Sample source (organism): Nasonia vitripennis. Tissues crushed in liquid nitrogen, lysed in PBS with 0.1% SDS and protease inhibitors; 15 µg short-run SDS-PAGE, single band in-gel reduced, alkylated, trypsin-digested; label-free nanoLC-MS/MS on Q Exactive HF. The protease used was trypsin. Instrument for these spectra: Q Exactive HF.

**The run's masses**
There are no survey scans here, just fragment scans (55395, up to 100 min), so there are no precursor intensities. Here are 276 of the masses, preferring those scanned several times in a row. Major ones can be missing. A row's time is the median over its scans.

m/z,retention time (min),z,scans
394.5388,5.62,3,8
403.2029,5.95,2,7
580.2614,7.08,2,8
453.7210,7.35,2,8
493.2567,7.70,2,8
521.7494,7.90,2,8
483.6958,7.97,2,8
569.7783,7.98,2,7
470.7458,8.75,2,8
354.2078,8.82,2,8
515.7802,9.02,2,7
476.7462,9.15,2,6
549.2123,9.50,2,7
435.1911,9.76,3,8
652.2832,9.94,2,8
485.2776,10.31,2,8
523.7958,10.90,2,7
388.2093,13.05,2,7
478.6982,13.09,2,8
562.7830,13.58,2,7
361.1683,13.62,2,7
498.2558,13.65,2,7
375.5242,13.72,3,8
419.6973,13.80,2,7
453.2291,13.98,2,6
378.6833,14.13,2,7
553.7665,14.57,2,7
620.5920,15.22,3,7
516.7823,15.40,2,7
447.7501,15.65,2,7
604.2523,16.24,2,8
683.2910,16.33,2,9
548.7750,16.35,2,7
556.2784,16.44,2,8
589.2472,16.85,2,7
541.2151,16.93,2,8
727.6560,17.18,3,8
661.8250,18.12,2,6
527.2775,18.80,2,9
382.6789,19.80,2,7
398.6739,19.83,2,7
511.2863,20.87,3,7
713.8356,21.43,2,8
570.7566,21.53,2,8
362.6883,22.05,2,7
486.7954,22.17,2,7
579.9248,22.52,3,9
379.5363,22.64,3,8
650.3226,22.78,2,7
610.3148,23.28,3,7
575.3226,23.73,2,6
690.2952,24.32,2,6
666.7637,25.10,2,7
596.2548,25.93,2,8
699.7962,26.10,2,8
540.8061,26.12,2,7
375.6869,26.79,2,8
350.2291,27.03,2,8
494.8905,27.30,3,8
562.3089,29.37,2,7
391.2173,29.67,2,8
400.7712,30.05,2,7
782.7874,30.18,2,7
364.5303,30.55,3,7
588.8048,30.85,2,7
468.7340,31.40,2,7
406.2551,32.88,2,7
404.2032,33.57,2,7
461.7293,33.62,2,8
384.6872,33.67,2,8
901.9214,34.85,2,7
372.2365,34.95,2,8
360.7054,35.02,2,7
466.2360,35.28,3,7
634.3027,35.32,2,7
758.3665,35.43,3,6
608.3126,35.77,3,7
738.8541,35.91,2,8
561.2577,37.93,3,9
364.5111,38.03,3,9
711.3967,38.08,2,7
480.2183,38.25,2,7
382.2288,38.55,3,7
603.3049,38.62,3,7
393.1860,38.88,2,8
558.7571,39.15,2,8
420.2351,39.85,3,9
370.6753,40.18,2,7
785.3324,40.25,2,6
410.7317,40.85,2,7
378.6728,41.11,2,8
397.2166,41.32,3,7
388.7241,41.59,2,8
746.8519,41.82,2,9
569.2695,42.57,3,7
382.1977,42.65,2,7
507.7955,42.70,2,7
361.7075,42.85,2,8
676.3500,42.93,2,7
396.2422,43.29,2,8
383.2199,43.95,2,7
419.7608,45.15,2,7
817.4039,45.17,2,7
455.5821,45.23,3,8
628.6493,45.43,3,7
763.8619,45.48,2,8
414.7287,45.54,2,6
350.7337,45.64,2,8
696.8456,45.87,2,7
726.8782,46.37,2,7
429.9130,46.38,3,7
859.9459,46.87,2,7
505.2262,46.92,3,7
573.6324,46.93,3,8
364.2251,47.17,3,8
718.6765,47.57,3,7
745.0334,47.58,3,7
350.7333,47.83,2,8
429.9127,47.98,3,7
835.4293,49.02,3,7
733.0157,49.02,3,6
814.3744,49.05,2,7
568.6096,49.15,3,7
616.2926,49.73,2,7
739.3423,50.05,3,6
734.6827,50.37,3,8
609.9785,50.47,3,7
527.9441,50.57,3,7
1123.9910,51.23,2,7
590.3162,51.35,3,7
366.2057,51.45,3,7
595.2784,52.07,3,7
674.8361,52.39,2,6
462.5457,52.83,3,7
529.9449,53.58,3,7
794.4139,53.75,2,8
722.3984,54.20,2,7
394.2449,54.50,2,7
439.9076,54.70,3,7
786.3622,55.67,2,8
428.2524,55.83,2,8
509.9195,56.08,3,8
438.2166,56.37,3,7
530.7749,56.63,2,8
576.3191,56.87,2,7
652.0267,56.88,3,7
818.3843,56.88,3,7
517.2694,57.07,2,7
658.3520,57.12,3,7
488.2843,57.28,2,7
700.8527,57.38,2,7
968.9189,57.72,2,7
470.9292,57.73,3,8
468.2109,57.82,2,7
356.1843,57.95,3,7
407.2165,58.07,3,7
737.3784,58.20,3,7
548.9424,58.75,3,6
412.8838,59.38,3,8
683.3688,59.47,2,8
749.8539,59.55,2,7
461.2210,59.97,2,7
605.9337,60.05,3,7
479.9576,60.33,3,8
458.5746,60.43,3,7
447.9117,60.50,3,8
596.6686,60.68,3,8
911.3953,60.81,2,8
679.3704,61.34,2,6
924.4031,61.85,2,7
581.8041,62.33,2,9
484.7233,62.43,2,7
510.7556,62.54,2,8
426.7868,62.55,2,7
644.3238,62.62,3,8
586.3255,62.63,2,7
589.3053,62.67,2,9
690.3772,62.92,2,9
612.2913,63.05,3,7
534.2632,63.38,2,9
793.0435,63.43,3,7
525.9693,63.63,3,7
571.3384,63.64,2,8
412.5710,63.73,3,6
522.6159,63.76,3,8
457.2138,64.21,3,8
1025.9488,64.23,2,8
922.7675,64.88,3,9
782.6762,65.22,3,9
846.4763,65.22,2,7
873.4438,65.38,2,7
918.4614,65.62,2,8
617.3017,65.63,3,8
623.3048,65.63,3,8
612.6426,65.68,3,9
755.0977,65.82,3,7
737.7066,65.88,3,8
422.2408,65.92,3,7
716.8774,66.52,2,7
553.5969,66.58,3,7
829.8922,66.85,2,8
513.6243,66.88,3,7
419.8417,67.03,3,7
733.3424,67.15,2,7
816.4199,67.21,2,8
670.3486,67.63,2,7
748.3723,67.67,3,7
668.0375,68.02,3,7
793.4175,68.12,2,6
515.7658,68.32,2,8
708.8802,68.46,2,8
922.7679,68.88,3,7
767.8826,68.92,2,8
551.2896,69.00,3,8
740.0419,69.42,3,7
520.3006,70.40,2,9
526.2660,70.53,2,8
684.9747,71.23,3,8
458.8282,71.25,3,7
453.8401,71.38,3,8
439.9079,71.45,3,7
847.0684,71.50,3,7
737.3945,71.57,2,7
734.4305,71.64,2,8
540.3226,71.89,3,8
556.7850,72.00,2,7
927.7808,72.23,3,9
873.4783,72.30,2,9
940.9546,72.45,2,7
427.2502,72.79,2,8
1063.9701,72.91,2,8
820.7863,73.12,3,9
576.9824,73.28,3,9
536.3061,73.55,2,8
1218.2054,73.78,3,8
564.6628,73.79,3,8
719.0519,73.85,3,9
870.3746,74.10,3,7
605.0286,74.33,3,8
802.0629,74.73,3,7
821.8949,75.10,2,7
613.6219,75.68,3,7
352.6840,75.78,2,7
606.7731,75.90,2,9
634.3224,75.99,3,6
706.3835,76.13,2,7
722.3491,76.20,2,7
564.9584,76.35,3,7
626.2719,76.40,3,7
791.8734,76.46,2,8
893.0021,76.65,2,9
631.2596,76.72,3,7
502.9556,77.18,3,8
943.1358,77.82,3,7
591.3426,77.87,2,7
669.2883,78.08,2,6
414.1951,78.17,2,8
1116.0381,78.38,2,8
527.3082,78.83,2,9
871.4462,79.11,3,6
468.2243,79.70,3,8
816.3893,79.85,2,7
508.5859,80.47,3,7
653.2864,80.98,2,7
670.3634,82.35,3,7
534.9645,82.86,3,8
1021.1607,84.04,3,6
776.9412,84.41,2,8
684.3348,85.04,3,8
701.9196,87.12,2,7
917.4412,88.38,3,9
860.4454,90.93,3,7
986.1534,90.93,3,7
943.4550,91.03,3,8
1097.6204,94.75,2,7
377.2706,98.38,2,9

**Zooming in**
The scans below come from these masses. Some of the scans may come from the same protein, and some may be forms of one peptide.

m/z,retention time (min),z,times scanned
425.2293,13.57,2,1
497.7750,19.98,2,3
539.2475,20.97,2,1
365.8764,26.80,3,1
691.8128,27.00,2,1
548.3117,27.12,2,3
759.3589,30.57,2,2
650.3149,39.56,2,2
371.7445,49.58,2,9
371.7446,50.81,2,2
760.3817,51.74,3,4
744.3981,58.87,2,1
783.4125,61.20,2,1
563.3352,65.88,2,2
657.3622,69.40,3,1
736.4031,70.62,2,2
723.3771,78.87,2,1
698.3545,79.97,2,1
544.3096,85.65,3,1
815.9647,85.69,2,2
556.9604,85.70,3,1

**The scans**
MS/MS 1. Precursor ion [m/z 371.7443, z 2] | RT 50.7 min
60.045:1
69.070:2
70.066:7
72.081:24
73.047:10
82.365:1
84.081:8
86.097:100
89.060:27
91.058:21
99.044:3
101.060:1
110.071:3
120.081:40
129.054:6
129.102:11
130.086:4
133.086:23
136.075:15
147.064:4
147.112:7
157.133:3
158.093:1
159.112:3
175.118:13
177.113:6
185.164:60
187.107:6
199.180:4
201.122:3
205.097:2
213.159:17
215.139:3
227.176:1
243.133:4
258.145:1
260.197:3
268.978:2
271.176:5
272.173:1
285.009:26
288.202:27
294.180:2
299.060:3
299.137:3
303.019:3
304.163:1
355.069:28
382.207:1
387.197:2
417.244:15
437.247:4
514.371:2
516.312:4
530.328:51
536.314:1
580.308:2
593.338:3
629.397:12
First choice: LVGVNIK, outside chance, 20%; LVGVNLK, outside chance, 20%; LVQGVVK, outside chance, 5%
Source protein: SAM domain-containing protein (A0A7M7ILI6), if the peptide is right
Matched peaks under the best match: 72.081 -> imm V, 84.081 -> imm K-NH3, 86.097 -> imm L/I, 129.102 -> y1-H2O, 130.086 -> y1-NH3, 147.112 -> y1, 185.164 -> a2, 213.159 -> b2, 260.197 -> y2, 530.328 -> y5, 629.397 -> y6

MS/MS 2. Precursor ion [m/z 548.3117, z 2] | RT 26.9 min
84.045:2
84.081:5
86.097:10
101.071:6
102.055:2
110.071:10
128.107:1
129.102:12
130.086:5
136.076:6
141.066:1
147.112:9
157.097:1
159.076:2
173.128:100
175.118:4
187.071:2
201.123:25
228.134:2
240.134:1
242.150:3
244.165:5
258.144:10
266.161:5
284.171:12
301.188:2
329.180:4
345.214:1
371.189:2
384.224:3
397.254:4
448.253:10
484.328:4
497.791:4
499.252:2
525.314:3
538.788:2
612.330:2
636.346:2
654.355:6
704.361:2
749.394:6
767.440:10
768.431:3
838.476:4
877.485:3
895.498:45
First choice: TVGALEQIHK, secure, 99%
Source protein: Trehalose-6-phosphate synthase (100120006, A0A7M7IZH9)
Matched peaks: 84.045 -> imm E-H2O, 84.081 -> imm K-NH3, 86.097 -> imm L/I, 101.071 -> imm Q, 102.055 -> imm E, 110.071 -> imm H, 129.102 -> y1-H2O, 130.086 -> y1-NH3, 147.112 -> y1, 157.097 -> internal VG, 173.128 -> a2, 201.123 -> b2, 228.134 -> internal VGA, 240.134 -> b3-H2O, 242.150 -> internal QI, 258.144 -> b3, 266.161 -> y2-H2O, 284.171 -> y2, 301.188 -> a4, 329.180 -> b4, 371.189 -> internal LEQ, 384.224 -> y6^2+, 397.254 -> y3, 448.253 -> y8^2+, 497.791 -> y9^2+, 525.314 -> y4, 636.346 -> y5-H2O, 654.355 -> y5, 767.440 -> y6, 838.476 -> y7, 877.485 -> y8-H2O, 895.498 -> y8

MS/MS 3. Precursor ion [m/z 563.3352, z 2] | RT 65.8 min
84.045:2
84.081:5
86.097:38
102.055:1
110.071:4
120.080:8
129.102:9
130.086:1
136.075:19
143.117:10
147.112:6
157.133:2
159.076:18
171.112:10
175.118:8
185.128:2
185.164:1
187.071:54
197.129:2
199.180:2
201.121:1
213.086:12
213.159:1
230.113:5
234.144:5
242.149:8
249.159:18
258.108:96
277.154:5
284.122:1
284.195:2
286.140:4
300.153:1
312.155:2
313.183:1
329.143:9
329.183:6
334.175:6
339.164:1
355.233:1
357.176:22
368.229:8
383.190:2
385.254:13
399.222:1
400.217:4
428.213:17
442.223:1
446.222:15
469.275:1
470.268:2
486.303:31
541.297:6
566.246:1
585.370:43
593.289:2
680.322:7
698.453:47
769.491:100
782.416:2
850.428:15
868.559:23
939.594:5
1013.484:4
First choice: DAAVALVTPLR, secure, 99%
Source protein: Trehalose-6-phosphate synthase (100120006, A0A7M7IZH9)
Matched peaks: 86.097 -> imm L/I, 143.117 -> internal AV-CO, 157.133 -> internal AL-CO, 159.076 -> a2, 171.112 -> internal AV, 175.118 -> y1, 185.128 -> internal AL, 185.164 -> internal LV-CO, 187.071 -> b2, 201.121 -> internal VT, 213.159 -> internal LV, 230.113 -> a3, 242.149 -> internal AAV, 258.108 -> b3, 284.195 -> internal VAL, 313.183 -> internal AAVA, 329.183 -> a4, 339.164 -> b4-H2O, 355.233 -> internal AVAL, 357.176 -> b4, 368.229 -> y3-NH3, 385.254 -> y3, 400.217 -> a5, 428.213 -> b5, 469.275 -> y4-NH3, 486.303 -> y4, 541.297 -> b6, 585.370 -> y5, 698.453 -> y6, 769.491 -> y7, 868.559 -> y8, 939.594 -> y9

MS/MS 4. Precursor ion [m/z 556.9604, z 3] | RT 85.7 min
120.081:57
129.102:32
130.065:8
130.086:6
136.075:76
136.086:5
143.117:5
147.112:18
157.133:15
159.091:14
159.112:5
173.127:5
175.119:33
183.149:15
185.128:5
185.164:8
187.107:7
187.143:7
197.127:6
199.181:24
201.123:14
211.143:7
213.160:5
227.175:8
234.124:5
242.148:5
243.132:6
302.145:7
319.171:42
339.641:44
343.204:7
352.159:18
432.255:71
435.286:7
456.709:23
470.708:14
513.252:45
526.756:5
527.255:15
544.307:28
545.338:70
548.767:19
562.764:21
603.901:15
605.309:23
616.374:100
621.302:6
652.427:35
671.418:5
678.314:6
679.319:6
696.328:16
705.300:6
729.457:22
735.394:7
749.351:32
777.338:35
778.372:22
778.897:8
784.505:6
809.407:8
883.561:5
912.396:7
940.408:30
First choice: LSNLPDVYIAIISGR and a calcium ion in place of two protons (+37.947 Da), position not fixed by the fragments, probable, 90%
Source protein: Trehalose-6-phosphate synthase (100120006, A0A7M7IZH9)
Matched peaks: 136.075 -> imm Y, 157.133 -> internal IA-CO, 173.127 -> a2, 175.119 -> y1, 183.149 -> internal LP-CO, 185.128 -> internal IA, 199.181 -> internal II-CO, 201.123 -> b2, 211.143 -> internal LP, 227.175 -> internal II, 302.145 -> y3-NH3, 319.171 -> y3, 432.255 -> y4, 545.338 -> y5, 616.374 -> y6, 621.302 -> y11^2+, 729.457 -> y7, 749.351 -> a7, 777.338 -> b7, 940.408 -> b8

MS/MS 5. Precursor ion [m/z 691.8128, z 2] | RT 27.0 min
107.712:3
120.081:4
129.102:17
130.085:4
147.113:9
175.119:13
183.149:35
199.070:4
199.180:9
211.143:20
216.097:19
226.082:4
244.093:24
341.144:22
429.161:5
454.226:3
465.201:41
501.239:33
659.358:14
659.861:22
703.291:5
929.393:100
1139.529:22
First choice: NEPIPESDPNDR, secure, 99%
Source protein: Trehalose-6-phosphate synthase (100120006, A0A7M7IZH9)
Matched peaks: 175.119 -> y1, 183.149 -> internal PI-CO, 211.143 -> internal PI, 216.097 -> a2, 226.082 -> b2-H2O, 244.093 -> b2, 341.144 -> b3, 429.161 -> internal PESD, 454.226 -> b4, 465.201 -> y8^2+, 501.239 -> y4, 703.291 -> y6, 929.393 -> y8, 1139.529 -> y10

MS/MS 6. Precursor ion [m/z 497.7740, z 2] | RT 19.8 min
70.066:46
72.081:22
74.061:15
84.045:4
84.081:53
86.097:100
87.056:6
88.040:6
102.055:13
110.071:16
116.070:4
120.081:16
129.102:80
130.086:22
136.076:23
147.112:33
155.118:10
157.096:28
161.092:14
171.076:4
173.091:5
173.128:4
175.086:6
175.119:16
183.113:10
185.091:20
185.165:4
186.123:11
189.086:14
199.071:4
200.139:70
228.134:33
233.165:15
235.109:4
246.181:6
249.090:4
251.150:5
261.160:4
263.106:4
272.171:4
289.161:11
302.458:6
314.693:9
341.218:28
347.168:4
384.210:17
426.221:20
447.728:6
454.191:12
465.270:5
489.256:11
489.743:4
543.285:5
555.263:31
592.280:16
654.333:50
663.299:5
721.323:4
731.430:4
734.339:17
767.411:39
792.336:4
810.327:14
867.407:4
First choice: NLLVEHGGR, secure, 99%
Source protein: Trehalose-6-phosphate synthase (100120006, A0A7M7IZH9)
Matched peaks: 72.081 -> imm V, 84.045 -> imm E-H2O, 86.097 -> imm L/I, 87.056 -> a1, 102.055 -> imm E, 110.071 -> imm H, 175.119 -> y1, 200.139 -> a2, 228.134 -> b2, 289.161 -> y3, 341.218 -> b3, 384.210 -> y7^2+, 426.221 -> y4, 489.256 -> precursor-NH3^2+, 555.263 -> y5, 654.333 -> y6, 767.411 -> y7

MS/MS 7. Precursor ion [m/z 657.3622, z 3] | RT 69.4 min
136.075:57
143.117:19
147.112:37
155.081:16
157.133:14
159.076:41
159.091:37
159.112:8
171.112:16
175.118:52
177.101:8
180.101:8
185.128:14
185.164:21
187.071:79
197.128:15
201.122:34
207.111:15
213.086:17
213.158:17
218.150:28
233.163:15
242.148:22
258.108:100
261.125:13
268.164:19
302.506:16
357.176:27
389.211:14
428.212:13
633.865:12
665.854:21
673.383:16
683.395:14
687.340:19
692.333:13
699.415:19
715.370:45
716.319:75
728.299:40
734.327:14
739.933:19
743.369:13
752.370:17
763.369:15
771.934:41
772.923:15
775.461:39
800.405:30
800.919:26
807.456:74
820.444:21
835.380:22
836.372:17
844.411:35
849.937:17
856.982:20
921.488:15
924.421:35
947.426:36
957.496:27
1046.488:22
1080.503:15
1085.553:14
Compared with scan 3, this peptide measures about 844.41 Da heavier. The peaks in common include that scan's b2, b3, b4 and b5.
First choice: DAAVALVTPLRDGM(+15.99)NLVAK, probable, 90%
Source protein: Trehalose-6-phosphate synthase (100120006, A0A7M7IZH9)
Matched peaks: 147.112 -> y1, 159.076 -> a2, 159.112 -> y3^2+, 187.071 -> b2, 201.122 -> y2-NH3, 218.150 -> y2, 242.148 -> internal AAV, 258.108 -> b3, 357.176 -> b4, 428.212 -> b5, 665.854 -> y12^2+, 739.933 -> y14-CH4SO^2+, 771.934 -> y14^2+, 807.456 -> y15^2+, 856.982 -> y16^2+

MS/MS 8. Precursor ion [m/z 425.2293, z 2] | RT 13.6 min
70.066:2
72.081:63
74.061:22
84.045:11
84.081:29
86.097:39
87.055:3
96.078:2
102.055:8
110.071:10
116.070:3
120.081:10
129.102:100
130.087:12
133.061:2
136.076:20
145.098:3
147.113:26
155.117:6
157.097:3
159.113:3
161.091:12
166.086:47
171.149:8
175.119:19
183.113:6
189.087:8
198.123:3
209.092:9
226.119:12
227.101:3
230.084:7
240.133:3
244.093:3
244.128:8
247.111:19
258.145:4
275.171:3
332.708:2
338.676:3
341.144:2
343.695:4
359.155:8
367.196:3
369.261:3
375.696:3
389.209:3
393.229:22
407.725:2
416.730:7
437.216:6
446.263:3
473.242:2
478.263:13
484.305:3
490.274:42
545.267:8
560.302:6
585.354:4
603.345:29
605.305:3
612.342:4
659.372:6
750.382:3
First choice: VM(+15.99)LTNQK, secure, 99%
Source protein: Trehalose-6-phosphate synthase (100120006, A0A7M7IZH9)
Matched peaks: 72.081 -> imm V, 74.061 -> imm T, 84.045 -> imm Q-NH3, 84.081 -> imm K-NH3, 86.097 -> imm L/I, 87.055 -> imm N, 129.102 -> y1-H2O, 130.087 -> y1-NH3, 147.113 -> y1, 183.113 -> b2-CH4SO, 247.111 -> b2, 258.145 -> y2-NH3, 275.171 -> y2, 343.695 -> y6-CH4SO^2+, 375.696 -> y6^2+, 393.229 -> precursor-CH4SO^2+, 603.345 -> y5, 750.382 -> y6

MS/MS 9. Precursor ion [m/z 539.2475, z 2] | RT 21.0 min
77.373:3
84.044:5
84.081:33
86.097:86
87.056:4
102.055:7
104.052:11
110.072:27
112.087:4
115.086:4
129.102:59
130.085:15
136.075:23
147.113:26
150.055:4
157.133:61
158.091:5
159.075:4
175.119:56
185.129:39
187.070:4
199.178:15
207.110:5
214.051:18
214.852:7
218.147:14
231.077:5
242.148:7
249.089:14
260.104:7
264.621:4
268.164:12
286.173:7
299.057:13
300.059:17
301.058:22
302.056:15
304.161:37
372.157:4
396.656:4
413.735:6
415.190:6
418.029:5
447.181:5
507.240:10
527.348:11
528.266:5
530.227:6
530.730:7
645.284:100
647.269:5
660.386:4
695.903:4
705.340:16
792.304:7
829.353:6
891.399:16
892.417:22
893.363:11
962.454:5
First choice: ALTM(+15.99)PEDER, secure, 99%
Source protein: Trehalose-6-phosphate synthase (100120006, A0A7M7IZH9)
Matched peaks: 84.044 -> imm E-H2O, 86.097 -> imm L/I, 102.055 -> imm E, 104.052 -> imm M, 112.087 -> imm R-NH3, 157.133 -> a2, 158.091 -> y1-NH3, 175.119 -> y1, 185.129 -> b2, 231.077 -> internal TM(+15.99)-H2O, 249.089 -> internal TM(+15.99), 268.164 -> b3-H2O, 286.173 -> b3, 304.161 -> y2, 396.656 -> y6^2+, 447.181 -> y7^2+, 530.227 -> y4-H2O, 530.730 -> precursor-NH3^2+, 645.284 -> y5, 792.304 -> y6, 893.363 -> y7

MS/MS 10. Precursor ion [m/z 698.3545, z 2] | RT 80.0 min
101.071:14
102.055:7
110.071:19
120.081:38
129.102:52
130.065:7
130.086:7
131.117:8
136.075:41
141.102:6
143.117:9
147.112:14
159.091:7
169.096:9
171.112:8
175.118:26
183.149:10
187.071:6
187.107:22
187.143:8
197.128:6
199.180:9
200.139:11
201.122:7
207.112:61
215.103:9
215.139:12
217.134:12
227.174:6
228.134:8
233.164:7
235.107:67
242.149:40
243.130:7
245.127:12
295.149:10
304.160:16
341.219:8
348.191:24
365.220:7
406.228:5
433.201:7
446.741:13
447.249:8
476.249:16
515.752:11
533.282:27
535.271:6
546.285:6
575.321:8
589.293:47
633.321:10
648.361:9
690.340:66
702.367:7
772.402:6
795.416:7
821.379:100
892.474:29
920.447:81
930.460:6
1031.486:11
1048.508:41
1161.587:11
First choice: SFLQVMGSLEER, probable, 90%
Source protein: Trehalose-6-phosphate synthase (100120006, A0A7M7IZH9)
Matched peaks: 101.071 -> imm Q, 102.055 -> imm E, 120.081 -> imm F, 175.118 -> y1, 200.139 -> internal QV-CO, 201.122 -> internal SL, 207.112 -> a2, 228.134 -> internal QV, 235.107 -> b2, 242.149 -> internal LQ, 304.160 -> y2, 341.219 -> internal LQV, 348.191 -> b3, 433.201 -> y3, 476.249 -> b4, 515.752 -> y9-H2O^2+, 546.285 -> y4, 575.321 -> b5, 633.321 -> y5, 690.340 -> y6, 821.379 -> y7, 920.447 -> y8, 1031.486 -> y9-NH3, 1048.508 -> y9, 1161.587 -> y10

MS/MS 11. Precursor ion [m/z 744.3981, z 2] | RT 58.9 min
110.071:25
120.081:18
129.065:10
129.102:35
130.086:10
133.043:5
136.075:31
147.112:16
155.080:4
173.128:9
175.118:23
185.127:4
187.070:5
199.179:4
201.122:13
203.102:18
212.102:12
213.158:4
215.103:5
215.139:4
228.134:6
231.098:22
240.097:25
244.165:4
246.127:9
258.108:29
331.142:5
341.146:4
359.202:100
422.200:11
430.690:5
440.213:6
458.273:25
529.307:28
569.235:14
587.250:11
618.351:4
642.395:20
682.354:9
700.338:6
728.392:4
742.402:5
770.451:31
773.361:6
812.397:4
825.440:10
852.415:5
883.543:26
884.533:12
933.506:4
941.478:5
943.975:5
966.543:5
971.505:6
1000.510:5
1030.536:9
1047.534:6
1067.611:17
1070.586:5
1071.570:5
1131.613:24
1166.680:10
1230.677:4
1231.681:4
First choice: EQVTM(+15.99)LQIAVPSR, secure, 99%
Source protein: Trehalose-6-phosphate synthase (100120006, A0A7M7IZH9)
Matched peaks: 173.128 -> internal VT-CO, 175.118 -> y1, 185.127 -> internal IA, 201.122 -> internal VT, 228.134 -> internal QV, 240.097 -> b2-H2O, 258.108 -> b2, 359.202 -> y3, 440.213 -> b4-H2O, 458.273 -> y4, 529.307 -> y5, 587.250 -> b5-H2O, 642.395 -> y6, 700.338 -> b6-H2O, 770.451 -> y7, 883.543 -> y8, 941.478 -> b8-H2O, 1030.536 -> b9, 1131.613 -> y10, 1166.680 -> y11-CH4SO, 1230.677 -> y11, 1231.681 -> y11 isotope

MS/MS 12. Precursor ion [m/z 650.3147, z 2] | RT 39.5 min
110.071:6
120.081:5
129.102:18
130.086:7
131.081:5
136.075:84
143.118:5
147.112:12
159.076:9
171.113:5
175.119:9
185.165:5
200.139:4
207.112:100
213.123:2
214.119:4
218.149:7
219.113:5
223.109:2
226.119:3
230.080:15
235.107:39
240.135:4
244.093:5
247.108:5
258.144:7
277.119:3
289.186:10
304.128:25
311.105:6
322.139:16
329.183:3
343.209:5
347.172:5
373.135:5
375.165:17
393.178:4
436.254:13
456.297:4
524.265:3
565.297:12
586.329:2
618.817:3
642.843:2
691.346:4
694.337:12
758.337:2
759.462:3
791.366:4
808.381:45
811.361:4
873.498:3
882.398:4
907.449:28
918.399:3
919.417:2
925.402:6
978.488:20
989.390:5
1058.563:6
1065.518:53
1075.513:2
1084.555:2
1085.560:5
First choice: AYSAVNEEFAAK, secure, 99%
Source protein: Trehalose-6-phosphate synthase (100120006, A0A7M7IZH9)
Matched peaks: 120.081 -> imm F, 129.102 -> y1-H2O, 130.086 -> y1-NH3, 131.081 -> internal SA-CO, 136.075 -> imm Y, 143.118 -> internal AV-CO, 147.112 -> y1, 159.076 -> internal SA, 171.113 -> internal AV, 200.139 -> y2-H2O, 207.112 -> a2, 214.119 -> internal VN, 218.149 -> y2, 219.113 -> internal FA, 235.107 -> b2, 240.135 -> internal SAV-H2O, 244.093 -> internal NE, 258.144 -> internal SAV, 277.119 -> internal EF, 289.186 -> y3, 304.128 -> b3-H2O, 322.139 -> b3, 373.135 -> internal NEE, 375.165 -> b4-H2O, 393.178 -> b4, 436.254 -> y4, 565.297 -> y5, 694.337 -> y6, 808.381 -> y7, 907.449 -> y8, 978.488 -> y9, 1065.518 -> y10

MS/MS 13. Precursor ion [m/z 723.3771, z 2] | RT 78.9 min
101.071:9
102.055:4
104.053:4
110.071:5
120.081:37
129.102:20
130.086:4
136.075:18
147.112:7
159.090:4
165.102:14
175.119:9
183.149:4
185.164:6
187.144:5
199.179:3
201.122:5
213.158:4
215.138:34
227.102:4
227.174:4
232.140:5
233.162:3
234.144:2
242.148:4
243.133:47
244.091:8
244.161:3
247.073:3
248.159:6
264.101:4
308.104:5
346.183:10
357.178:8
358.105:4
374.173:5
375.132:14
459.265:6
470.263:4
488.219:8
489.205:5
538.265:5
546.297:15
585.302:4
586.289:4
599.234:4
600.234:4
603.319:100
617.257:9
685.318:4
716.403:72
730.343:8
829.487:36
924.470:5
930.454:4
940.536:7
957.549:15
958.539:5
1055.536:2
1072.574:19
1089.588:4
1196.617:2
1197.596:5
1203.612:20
First choice: LEMDQLIGSINGR, secure, 99%
Source protein: Trehalose-6-phosphate synthase (100120006, A0A7M7IZH9)
Matched peaks: 101.071 -> imm Q, 102.055 -> imm E, 104.053 -> imm M, 175.119 -> y1, 199.179 -> internal LI-CO, 201.122 -> internal SI, 215.138 -> a2, 227.174 -> internal LI, 232.140 -> y2, 242.148 -> internal QL, 243.133 -> b2, 244.091 -> internal DQ, 247.073 -> internal MD, 346.183 -> y3, 357.178 -> internal DQL, 374.173 -> b3, 375.132 -> internal MDQ, 459.265 -> y4, 470.263 -> internal DQLI, 488.219 -> internal MDQL, 489.205 -> b4, 546.297 -> y5, 585.302 -> y6-H2O, 586.289 -> y6-NH3, 600.234 -> b5-NH3, 603.319 -> y6, 617.257 -> b5, 716.403 -> y7, 730.343 -> b6, 829.487 -> y8, 957.549 -> y9, 1055.536 -> y10-NH3, 1072.574 -> y10, 1203.612 -> y11

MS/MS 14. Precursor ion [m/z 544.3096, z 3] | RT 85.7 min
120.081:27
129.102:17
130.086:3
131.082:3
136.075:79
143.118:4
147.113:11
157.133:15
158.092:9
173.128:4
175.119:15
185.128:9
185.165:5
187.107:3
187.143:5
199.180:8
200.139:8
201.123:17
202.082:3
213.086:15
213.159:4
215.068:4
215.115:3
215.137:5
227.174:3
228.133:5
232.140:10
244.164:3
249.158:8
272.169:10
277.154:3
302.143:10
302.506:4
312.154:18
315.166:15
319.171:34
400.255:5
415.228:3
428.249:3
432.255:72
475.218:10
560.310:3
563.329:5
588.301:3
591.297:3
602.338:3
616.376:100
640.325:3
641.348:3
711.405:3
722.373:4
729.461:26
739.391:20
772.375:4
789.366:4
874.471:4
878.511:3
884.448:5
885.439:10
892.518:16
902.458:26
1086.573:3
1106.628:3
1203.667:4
Against scan 4, this peptide measures about 37.95 Da lighter. Recurring here: that scan's b2, y1, y3, y4, y6 and y7. Shifted by that mass, divided by the ion's charge: scan 4's b7 to 739.391, b8 to 902.458, y11^2+ to 602.338.
First choice: LSNLPDVYIAIISGR, secure, 99%
Source protein: Trehalose-6-phosphate synthase (100120006, A0A7M7IZH9)
Matched peaks: 136.075 -> imm Y, 157.133 -> internal IA-CO, 158.092 -> y1-NH3, 173.128 -> a2, 175.119 -> y1, 185.128 -> internal IA, 199.180 -> internal II-CO, 200.139 -> internal NL-CO, 201.123 -> b2, 202.082 -> internal SN, 213.086 -> internal PD, 215.115 -> y2-NH3, 227.174 -> internal II, 228.133 -> internal NL, 232.140 -> y2, 249.158 -> internal YI-CO, 277.154 -> internal YI, 302.143 -> y3-NH3, 312.154 -> internal PDV, 315.166 -> b3, 319.171 -> y3, 400.255 -> a4, 415.228 -> y4-NH3, 428.249 -> b4, 432.255 -> y4, 475.218 -> internal PDVY, 588.301 -> internal PDVYI, 602.338 -> y11^2+, 616.376 -> y6, 640.325 -> b6, 711.405 -> a7, 722.373 -> b7-NH3, 729.461 -> y7, 739.391 -> b7, 884.448 -> b8-H2O, 885.439 -> b8-NH3, 892.518 -> y8, 902.458 -> b8, 1086.573 -> b10, 1106.628 -> y10, 1203.667 -> y11

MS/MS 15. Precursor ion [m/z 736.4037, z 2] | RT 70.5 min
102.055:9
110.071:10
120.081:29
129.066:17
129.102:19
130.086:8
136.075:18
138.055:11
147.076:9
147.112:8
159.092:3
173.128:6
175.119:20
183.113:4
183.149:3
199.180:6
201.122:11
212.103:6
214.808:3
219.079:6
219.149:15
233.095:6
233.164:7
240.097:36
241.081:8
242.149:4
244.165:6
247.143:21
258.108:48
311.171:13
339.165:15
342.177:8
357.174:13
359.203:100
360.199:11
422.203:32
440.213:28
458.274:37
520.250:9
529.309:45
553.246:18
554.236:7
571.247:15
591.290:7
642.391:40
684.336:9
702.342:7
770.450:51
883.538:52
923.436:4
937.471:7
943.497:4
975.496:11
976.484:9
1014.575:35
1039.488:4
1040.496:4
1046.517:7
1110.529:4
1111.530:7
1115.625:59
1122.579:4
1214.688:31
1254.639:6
Relative to scan 11, the neutral mass is about 15.99 Da lighter. Recurring here: that scan's b2, y1, y3, y4, y5, y6, y7 and y8. Moved by the same mass: scan 11's y10 to 1115.625, y11 to 1214.688.
First choice: EQVTMLQIAVPSR, secure, 99%
Source protein: Trehalose-6-phosphate synthase (100120006, A0A7M7IZH9)
Matched peaks: 102.055 -> a1, 173.128 -> internal VT-CO, 175.119 -> y1, 183.113 -> internal VT-H2O, 201.122 -> internal VT, 233.095 -> internal TM, 240.097 -> b2-H2O, 241.081 -> b2-NH3, 242.149 -> internal LQ, 258.108 -> b2, 339.165 -> b3-H2O, 342.177 -> y3-NH3, 357.174 -> b3, 359.203 -> y3, 440.213 -> b4-H2O, 458.274 -> y4, 529.309 -> y5, 571.247 -> b5-H2O, 642.391 -> y6, 684.336 -> b6-H2O, 702.342 -> b6, 770.450 -> y7, 883.538 -> y8, 943.497 -> b8, 1014.575 -> y9, 1115.625 -> y10, 1214.688 -> y11

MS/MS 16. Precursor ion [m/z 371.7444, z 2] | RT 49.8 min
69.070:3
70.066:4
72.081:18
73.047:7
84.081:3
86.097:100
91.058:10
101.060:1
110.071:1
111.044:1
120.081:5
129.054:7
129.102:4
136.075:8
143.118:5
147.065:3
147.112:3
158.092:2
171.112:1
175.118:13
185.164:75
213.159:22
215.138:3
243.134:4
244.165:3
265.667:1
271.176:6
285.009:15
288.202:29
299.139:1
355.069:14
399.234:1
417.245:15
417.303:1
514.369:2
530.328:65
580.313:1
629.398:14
First choice: unassigned

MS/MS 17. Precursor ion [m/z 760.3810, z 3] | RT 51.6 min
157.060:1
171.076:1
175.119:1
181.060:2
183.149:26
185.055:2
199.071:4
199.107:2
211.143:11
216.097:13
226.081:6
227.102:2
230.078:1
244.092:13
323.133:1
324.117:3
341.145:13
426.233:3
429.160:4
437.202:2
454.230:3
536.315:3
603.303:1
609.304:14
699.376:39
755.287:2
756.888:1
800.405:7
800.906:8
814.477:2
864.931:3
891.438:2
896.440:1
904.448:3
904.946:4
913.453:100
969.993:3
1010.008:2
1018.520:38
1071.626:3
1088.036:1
Compared with scan 5, the neutral mass is about 896.51 Da heavier. Recurring here: scan 5's b2, b3, b4 and y1. Moved by the same mass, divided by the ion's charge: scan 5's y8^2+ to 913.453 (y17^2+ here).
First choice: NEPIPESDPNDRTPTAGLLSR, secure, 99%
Source protein: Trehalose-6-phosphate synthase (100120006, A0A7M7IZH9)
Matched peaks: 175.119 -> y1, 183.149 -> internal PI-CO, 199.107 -> internal TP, 211.143 -> internal PI, 216.097 -> a2, 226.081 -> b2-H2O, 227.102 -> internal EP, 230.078 -> internal ND, 244.092 -> b2, 323.133 -> b3-H2O, 324.117 -> b3-NH3, 341.145 -> b3, 426.233 -> a4, 429.160 -> internal PESD, 437.202 -> b4-NH3, 454.230 -> b4, 536.315 -> y10^2+, 699.376 -> y13^2+, 756.888 -> y14^2+, 800.405 -> y15^2+, 800.906 -> y15^2+ isotope, 814.477 -> y8, 864.931 -> y16^2+, 904.448 -> y17-H2O^2+, 904.946 -> y17-NH3^2+, 913.453 -> y17^2+, 969.993 -> y18^2+, 1010.008 -> y19-NH3^2+, 1018.520 -> y19^2+, 1071.626 -> y10

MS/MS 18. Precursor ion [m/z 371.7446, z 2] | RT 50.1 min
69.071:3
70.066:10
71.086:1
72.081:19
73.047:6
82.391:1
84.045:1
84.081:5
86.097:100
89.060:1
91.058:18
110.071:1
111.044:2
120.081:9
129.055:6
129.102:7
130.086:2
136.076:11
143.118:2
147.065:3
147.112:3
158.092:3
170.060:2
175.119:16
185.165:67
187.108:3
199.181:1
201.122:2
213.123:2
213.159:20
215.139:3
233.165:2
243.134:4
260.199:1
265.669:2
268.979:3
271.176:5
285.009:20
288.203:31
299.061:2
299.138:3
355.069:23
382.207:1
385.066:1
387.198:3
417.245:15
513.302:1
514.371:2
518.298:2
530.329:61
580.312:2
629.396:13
First choice: LVQGVVK, outside chance, 15%; LVGVNIK, outside chance, 5%; LVGVNLK, outside chance, 5%
Matched peaks under the best match: 72.081 -> imm V, 84.045 -> imm Q-NH3, 84.081 -> imm K-NH3, 86.097 -> imm L/I, 129.102 -> y1-H2O, 130.086 -> y1-NH3, 147.112 -> y1, 185.165 -> a2, 213.159 -> b2, 265.669 -> y5^2+, 513.302 -> y5-NH3, 530.329 -> y5, 629.396 -> y6

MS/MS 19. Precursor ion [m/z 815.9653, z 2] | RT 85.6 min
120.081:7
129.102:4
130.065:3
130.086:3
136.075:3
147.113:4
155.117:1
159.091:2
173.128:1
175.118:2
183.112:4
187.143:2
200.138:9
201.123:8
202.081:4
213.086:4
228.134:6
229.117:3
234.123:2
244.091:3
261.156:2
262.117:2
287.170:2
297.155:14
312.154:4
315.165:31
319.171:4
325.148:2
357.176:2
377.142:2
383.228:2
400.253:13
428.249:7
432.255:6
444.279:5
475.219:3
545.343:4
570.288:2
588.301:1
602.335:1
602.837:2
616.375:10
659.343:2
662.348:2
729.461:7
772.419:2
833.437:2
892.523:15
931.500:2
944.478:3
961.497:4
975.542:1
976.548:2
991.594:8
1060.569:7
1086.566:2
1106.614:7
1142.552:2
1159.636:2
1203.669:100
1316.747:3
The same neutral mass as scan 14, at another charge and at about the same time. The peaks in common include that scan's y3, y4, y6, y7, y8, y10, y11 and y11^2+.
First choice: LSNLPDVYIAIISGR, secure, 99%
Source protein: Trehalose-6-phosphate synthase (100120006, A0A7M7IZH9)
Matched peaks: 136.075 -> imm Y, 173.128 -> a2, 175.118 -> y1, 183.112 -> b2-H2O, 201.123 -> b2, 202.081 -> internal SN, 213.086 -> internal PD, 287.170 -> a3, 297.155 -> b3-H2O, 312.154 -> internal PDV, 315.165 -> b3, 319.171 -> y3, 400.253 -> a4, 428.249 -> b4, 432.255 -> y4, 475.219 -> internal PDVY, 545.343 -> y5, 588.301 -> internal PDVYI, 602.335 -> y11^2+, 616.375 -> y6, 729.461 -> y7, 892.523 -> y8, 991.594 -> y9, 1106.614 -> y10, 1203.669 -> y11, 1316.747 -> y12
Likely co-fragmented peptide: LNENVVQEMLELAK (2+), giving 147.113 -> y1, 228.134 -> b2, 357.176 -> b3, 570.288 -> b5, 833.437 -> y7, 961.497 -> y8, 1060.569 -> y9, 1159.636 -> y10

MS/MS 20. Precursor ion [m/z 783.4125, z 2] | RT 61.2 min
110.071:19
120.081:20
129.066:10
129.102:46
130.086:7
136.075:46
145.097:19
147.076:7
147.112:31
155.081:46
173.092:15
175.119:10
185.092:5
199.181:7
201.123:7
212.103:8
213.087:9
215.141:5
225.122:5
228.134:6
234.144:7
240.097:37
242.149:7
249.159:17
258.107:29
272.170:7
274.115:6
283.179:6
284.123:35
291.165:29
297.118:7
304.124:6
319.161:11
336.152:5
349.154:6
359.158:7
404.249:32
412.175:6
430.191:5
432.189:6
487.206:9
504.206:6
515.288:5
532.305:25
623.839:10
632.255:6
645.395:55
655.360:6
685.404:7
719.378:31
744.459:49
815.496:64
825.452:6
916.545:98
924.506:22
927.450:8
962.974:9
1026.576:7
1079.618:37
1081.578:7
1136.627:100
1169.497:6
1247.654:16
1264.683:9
First choice: ATEQGYTAVLQLGSK, secure, 99%
Source protein: Uncharacterized protein (A0A7M7QW56)
Matched peaks: 129.102 -> y1-H2O, 130.086 -> y1-NH3, 136.075 -> imm Y, 145.097 -> a2, 147.112 -> y1, 155.081 -> b2-H2O, 173.092 -> b2, 234.144 -> y2, 240.097 -> internal EQ-H2O, 242.149 -> internal LQ, 258.107 -> internal EQ, 284.123 -> b3-H2O, 291.165 -> y3, 336.152 -> internal YTA, 404.249 -> y4, 430.191 -> b4, 532.305 -> y5, 623.839 -> y12-H2O^2+, 645.395 -> y6, 744.459 -> y7, 815.496 -> y8, 916.545 -> y9, 1136.627 -> y11, 1247.654 -> y12-NH3, 1264.683 -> y12

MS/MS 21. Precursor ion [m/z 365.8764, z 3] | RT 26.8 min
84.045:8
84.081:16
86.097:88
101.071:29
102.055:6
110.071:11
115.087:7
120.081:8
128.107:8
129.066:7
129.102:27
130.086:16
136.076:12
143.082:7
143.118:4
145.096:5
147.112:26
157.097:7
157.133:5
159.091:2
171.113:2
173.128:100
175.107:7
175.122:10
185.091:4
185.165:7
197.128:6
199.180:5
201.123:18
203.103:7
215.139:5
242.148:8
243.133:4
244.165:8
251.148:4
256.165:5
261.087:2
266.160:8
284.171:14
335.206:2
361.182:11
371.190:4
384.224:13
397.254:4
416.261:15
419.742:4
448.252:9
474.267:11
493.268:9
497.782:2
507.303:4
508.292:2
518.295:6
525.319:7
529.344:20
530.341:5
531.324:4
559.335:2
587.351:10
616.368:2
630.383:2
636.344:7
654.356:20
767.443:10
Same neutral mass as scan 2, in a different charge state and at about the same time. Recurring here: that scan's y2, y3, y4, y5, y6, y6^2+, y8^2+ and y9^2+.
First choice: TVGALEQIHK, secure, 99%
Source protein: Trehalose-6-phosphate synthase (100120006, A0A7M7IZH9)
Matched peaks: 84.045 -> imm E-H2O, 84.081 -> imm K-NH3, 86.097 -> imm L/I, 101.071 -> imm Q, 102.055 -> imm E, 110.071 -> imm H, 129.066 -> internal GA, 129.102 -> y1-H2O, 130.086 -> y1-NH3, 147.112 -> y1, 157.097 -> internal VG, 173.128 -> a2, 201.123 -> b2, 215.139 -> internal LE-CO, 242.148 -> internal QI, 243.133 -> internal LE, 251.148 -> internal IH, 266.160 -> y2-H2O, 284.171 -> y2, 371.190 -> internal LEQ, 384.224 -> y6^2+, 397.254 -> y3, 419.742 -> y7^2+, 448.252 -> y8^2+, 497.782 -> y9^2+, 507.303 -> y4-H2O, 525.319 -> y4, 636.344 -> y5-H2O, 654.356 -> y5, 767.443 -> y6

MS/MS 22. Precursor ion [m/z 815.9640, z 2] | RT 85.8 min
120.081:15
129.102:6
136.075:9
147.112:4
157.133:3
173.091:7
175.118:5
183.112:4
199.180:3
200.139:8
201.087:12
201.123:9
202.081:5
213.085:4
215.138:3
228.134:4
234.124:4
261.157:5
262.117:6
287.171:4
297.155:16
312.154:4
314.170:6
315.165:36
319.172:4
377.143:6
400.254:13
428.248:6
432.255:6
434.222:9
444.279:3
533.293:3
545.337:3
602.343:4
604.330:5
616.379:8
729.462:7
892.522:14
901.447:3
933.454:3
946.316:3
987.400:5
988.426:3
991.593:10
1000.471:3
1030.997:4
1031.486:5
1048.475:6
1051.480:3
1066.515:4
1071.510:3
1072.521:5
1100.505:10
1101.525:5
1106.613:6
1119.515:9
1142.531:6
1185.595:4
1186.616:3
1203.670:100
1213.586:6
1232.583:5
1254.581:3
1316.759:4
Same precursor as scan 19 and at about the same time. Recurring here: scan 19's y6, y7, y8, y9, y10, y11, y11^2+ and y12.
First choice: LSNLPDVYIAIISGR, secure, 99%
Source protein: Trehalose-6-phosphate synthase (100120006, A0A7M7IZH9)
Matched peaks: 136.075 -> imm Y, 175.118 -> y1, 183.112 -> b2-H2O, 200.139 -> internal NL-CO, 201.123 -> b2, 202.081 -> internal SN, 213.085 -> internal PD, 228.134 -> internal NL, 287.171 -> a3, 297.155 -> b3-H2O, 312.154 -> internal PDV, 315.165 -> b3, 319.172 -> y3, 400.254 -> a4, 428.248 -> b4, 432.255 -> y4, 545.337 -> y5, 602.343 -> y11^2+, 616.379 -> y6, 729.462 -> y7, 892.522 -> y8, 991.593 -> y9, 1106.613 -> y10, 1203.670 -> y11, 1316.759 -> y12

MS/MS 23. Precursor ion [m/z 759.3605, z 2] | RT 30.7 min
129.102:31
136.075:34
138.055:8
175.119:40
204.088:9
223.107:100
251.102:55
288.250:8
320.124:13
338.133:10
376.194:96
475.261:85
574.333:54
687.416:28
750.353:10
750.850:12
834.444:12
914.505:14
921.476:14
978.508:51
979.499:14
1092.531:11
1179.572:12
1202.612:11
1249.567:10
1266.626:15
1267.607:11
First choice: SYSSNGSM(+15.99)IVVSNR via the M+1 peak, secure, 99%
Source protein: Trehalose-6-phosphate synthase (100120006, A0A7M7IZH9)
Matched peaks: 136.075 -> imm Y, 175.119 -> y1, 223.107 -> a2, 251.102 -> b2, 320.124 -> b3-H2O, 338.133 -> b3, 376.194 -> y3, 475.261 -> y4, 574.333 -> y5, 687.416 -> y6, 750.353 -> precursor-NH3^2+, 750.850 -> precursor-NH3^2+ isotope, 834.444 -> y7, 914.505 -> y9-CH4SO, 921.476 -> y8, 978.508 -> y9, 1092.531 -> y10, 1179.572 -> y11, 1202.612 -> y12-CH4SO, 1249.567 -> y12-NH3, 1266.626 -> y12

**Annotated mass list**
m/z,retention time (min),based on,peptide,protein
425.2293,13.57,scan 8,VM(+15.99)LTNQK,Trehalose-6-phosphate synthase (A0A7M7IZH9)
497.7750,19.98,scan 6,NLLVEHGGR,Trehalose-6-phosphate synthase (A0A7M7IZH9)
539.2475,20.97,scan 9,ALTM(+15.99)PEDER,Trehalose-6-phosphate synthase (A0A7M7IZH9)
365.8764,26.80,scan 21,TVGALEQIHK,Trehalose-6-phosphate synthase (A0A7M7IZH9)
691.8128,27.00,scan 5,NEPIPESDPNDR,Trehalose-6-phosphate synthase (A0A7M7IZH9)
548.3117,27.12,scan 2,TVGALEQIHK,Trehalose-6-phosphate synthase (A0A7M7IZH9)
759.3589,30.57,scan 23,SYSSNGSM(+15.99)IVVSNR via the M+1 peak,Trehalose-6-phosphate synthase (A0A7M7IZH9)
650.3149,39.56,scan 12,AYSAVNEEFAAK,Trehalose-6-phosphate synthase (A0A7M7IZH9)
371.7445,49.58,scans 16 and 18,LVQGVVK (only a guess),-
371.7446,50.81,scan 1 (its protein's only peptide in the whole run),LVGVNIK (only a guess),"SAM domain-containing protein (A0A7M7ILI6), if the peptide is right (rests on one peptide)"
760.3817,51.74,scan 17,NEPIPESDPNDRTPTAGLLSR,Trehalose-6-phosphate synthase (A0A7M7IZH9)
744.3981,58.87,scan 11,EQVTM(+15.99)LQIAVPSR,Trehalose-6-phosphate synthase (A0A7M7IZH9)
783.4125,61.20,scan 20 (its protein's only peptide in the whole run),ATEQGYTAVLQLGSK,Uncharacterized protein (A0A7M7QW56) (rests on one peptide)
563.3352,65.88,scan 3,DAAVALVTPLR,Trehalose-6-phosphate synthase (A0A7M7IZH9)
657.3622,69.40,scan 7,DAAVALVTPLRDGM(+15.99)NLVAK,Trehalose-6-phosphate synthase (A0A7M7IZH9)
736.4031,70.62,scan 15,EQVTMLQIAVPSR,Trehalose-6-phosphate synthase (A0A7M7IZH9)
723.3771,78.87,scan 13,LEMDQLIGSINGR,Trehalose-6-phosphate synthase (A0A7M7IZH9)
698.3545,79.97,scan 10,SFLQVMGSLEER,Trehalose-6-phosphate synthase (A0A7M7IZH9)
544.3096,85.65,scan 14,LSNLPDVYIAIISGR,Trehalose-6-phosphate synthase (A0A7M7IZH9)
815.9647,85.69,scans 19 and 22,LSNLPDVYIAIISGR,Trehalose-6-phosphate synthase (A0A7M7IZH9)
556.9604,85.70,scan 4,"LSNLPDVYIAIISGR plus a calcium ion in place of two protons (+37.947 Da), site not determined",Trehalose-6-phosphate synthase (A0A7M7IZH9)

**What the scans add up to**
- Scans 2, 3, 4, 5, 6, 7, 8, 9, 10, 11, 12, 13, 14, 15, 17, 19, 21, 22 and 23: 14 peptides of Trehalose-6-phosphate synthase (100120006, A0A7M7IZH9). These scans cover residues 6-19, 69-89, 133-154, 253-261, 287-293, 326-338, 349-361, 388-406, 453-461, 483-494 and 557-571 of its 798 residues.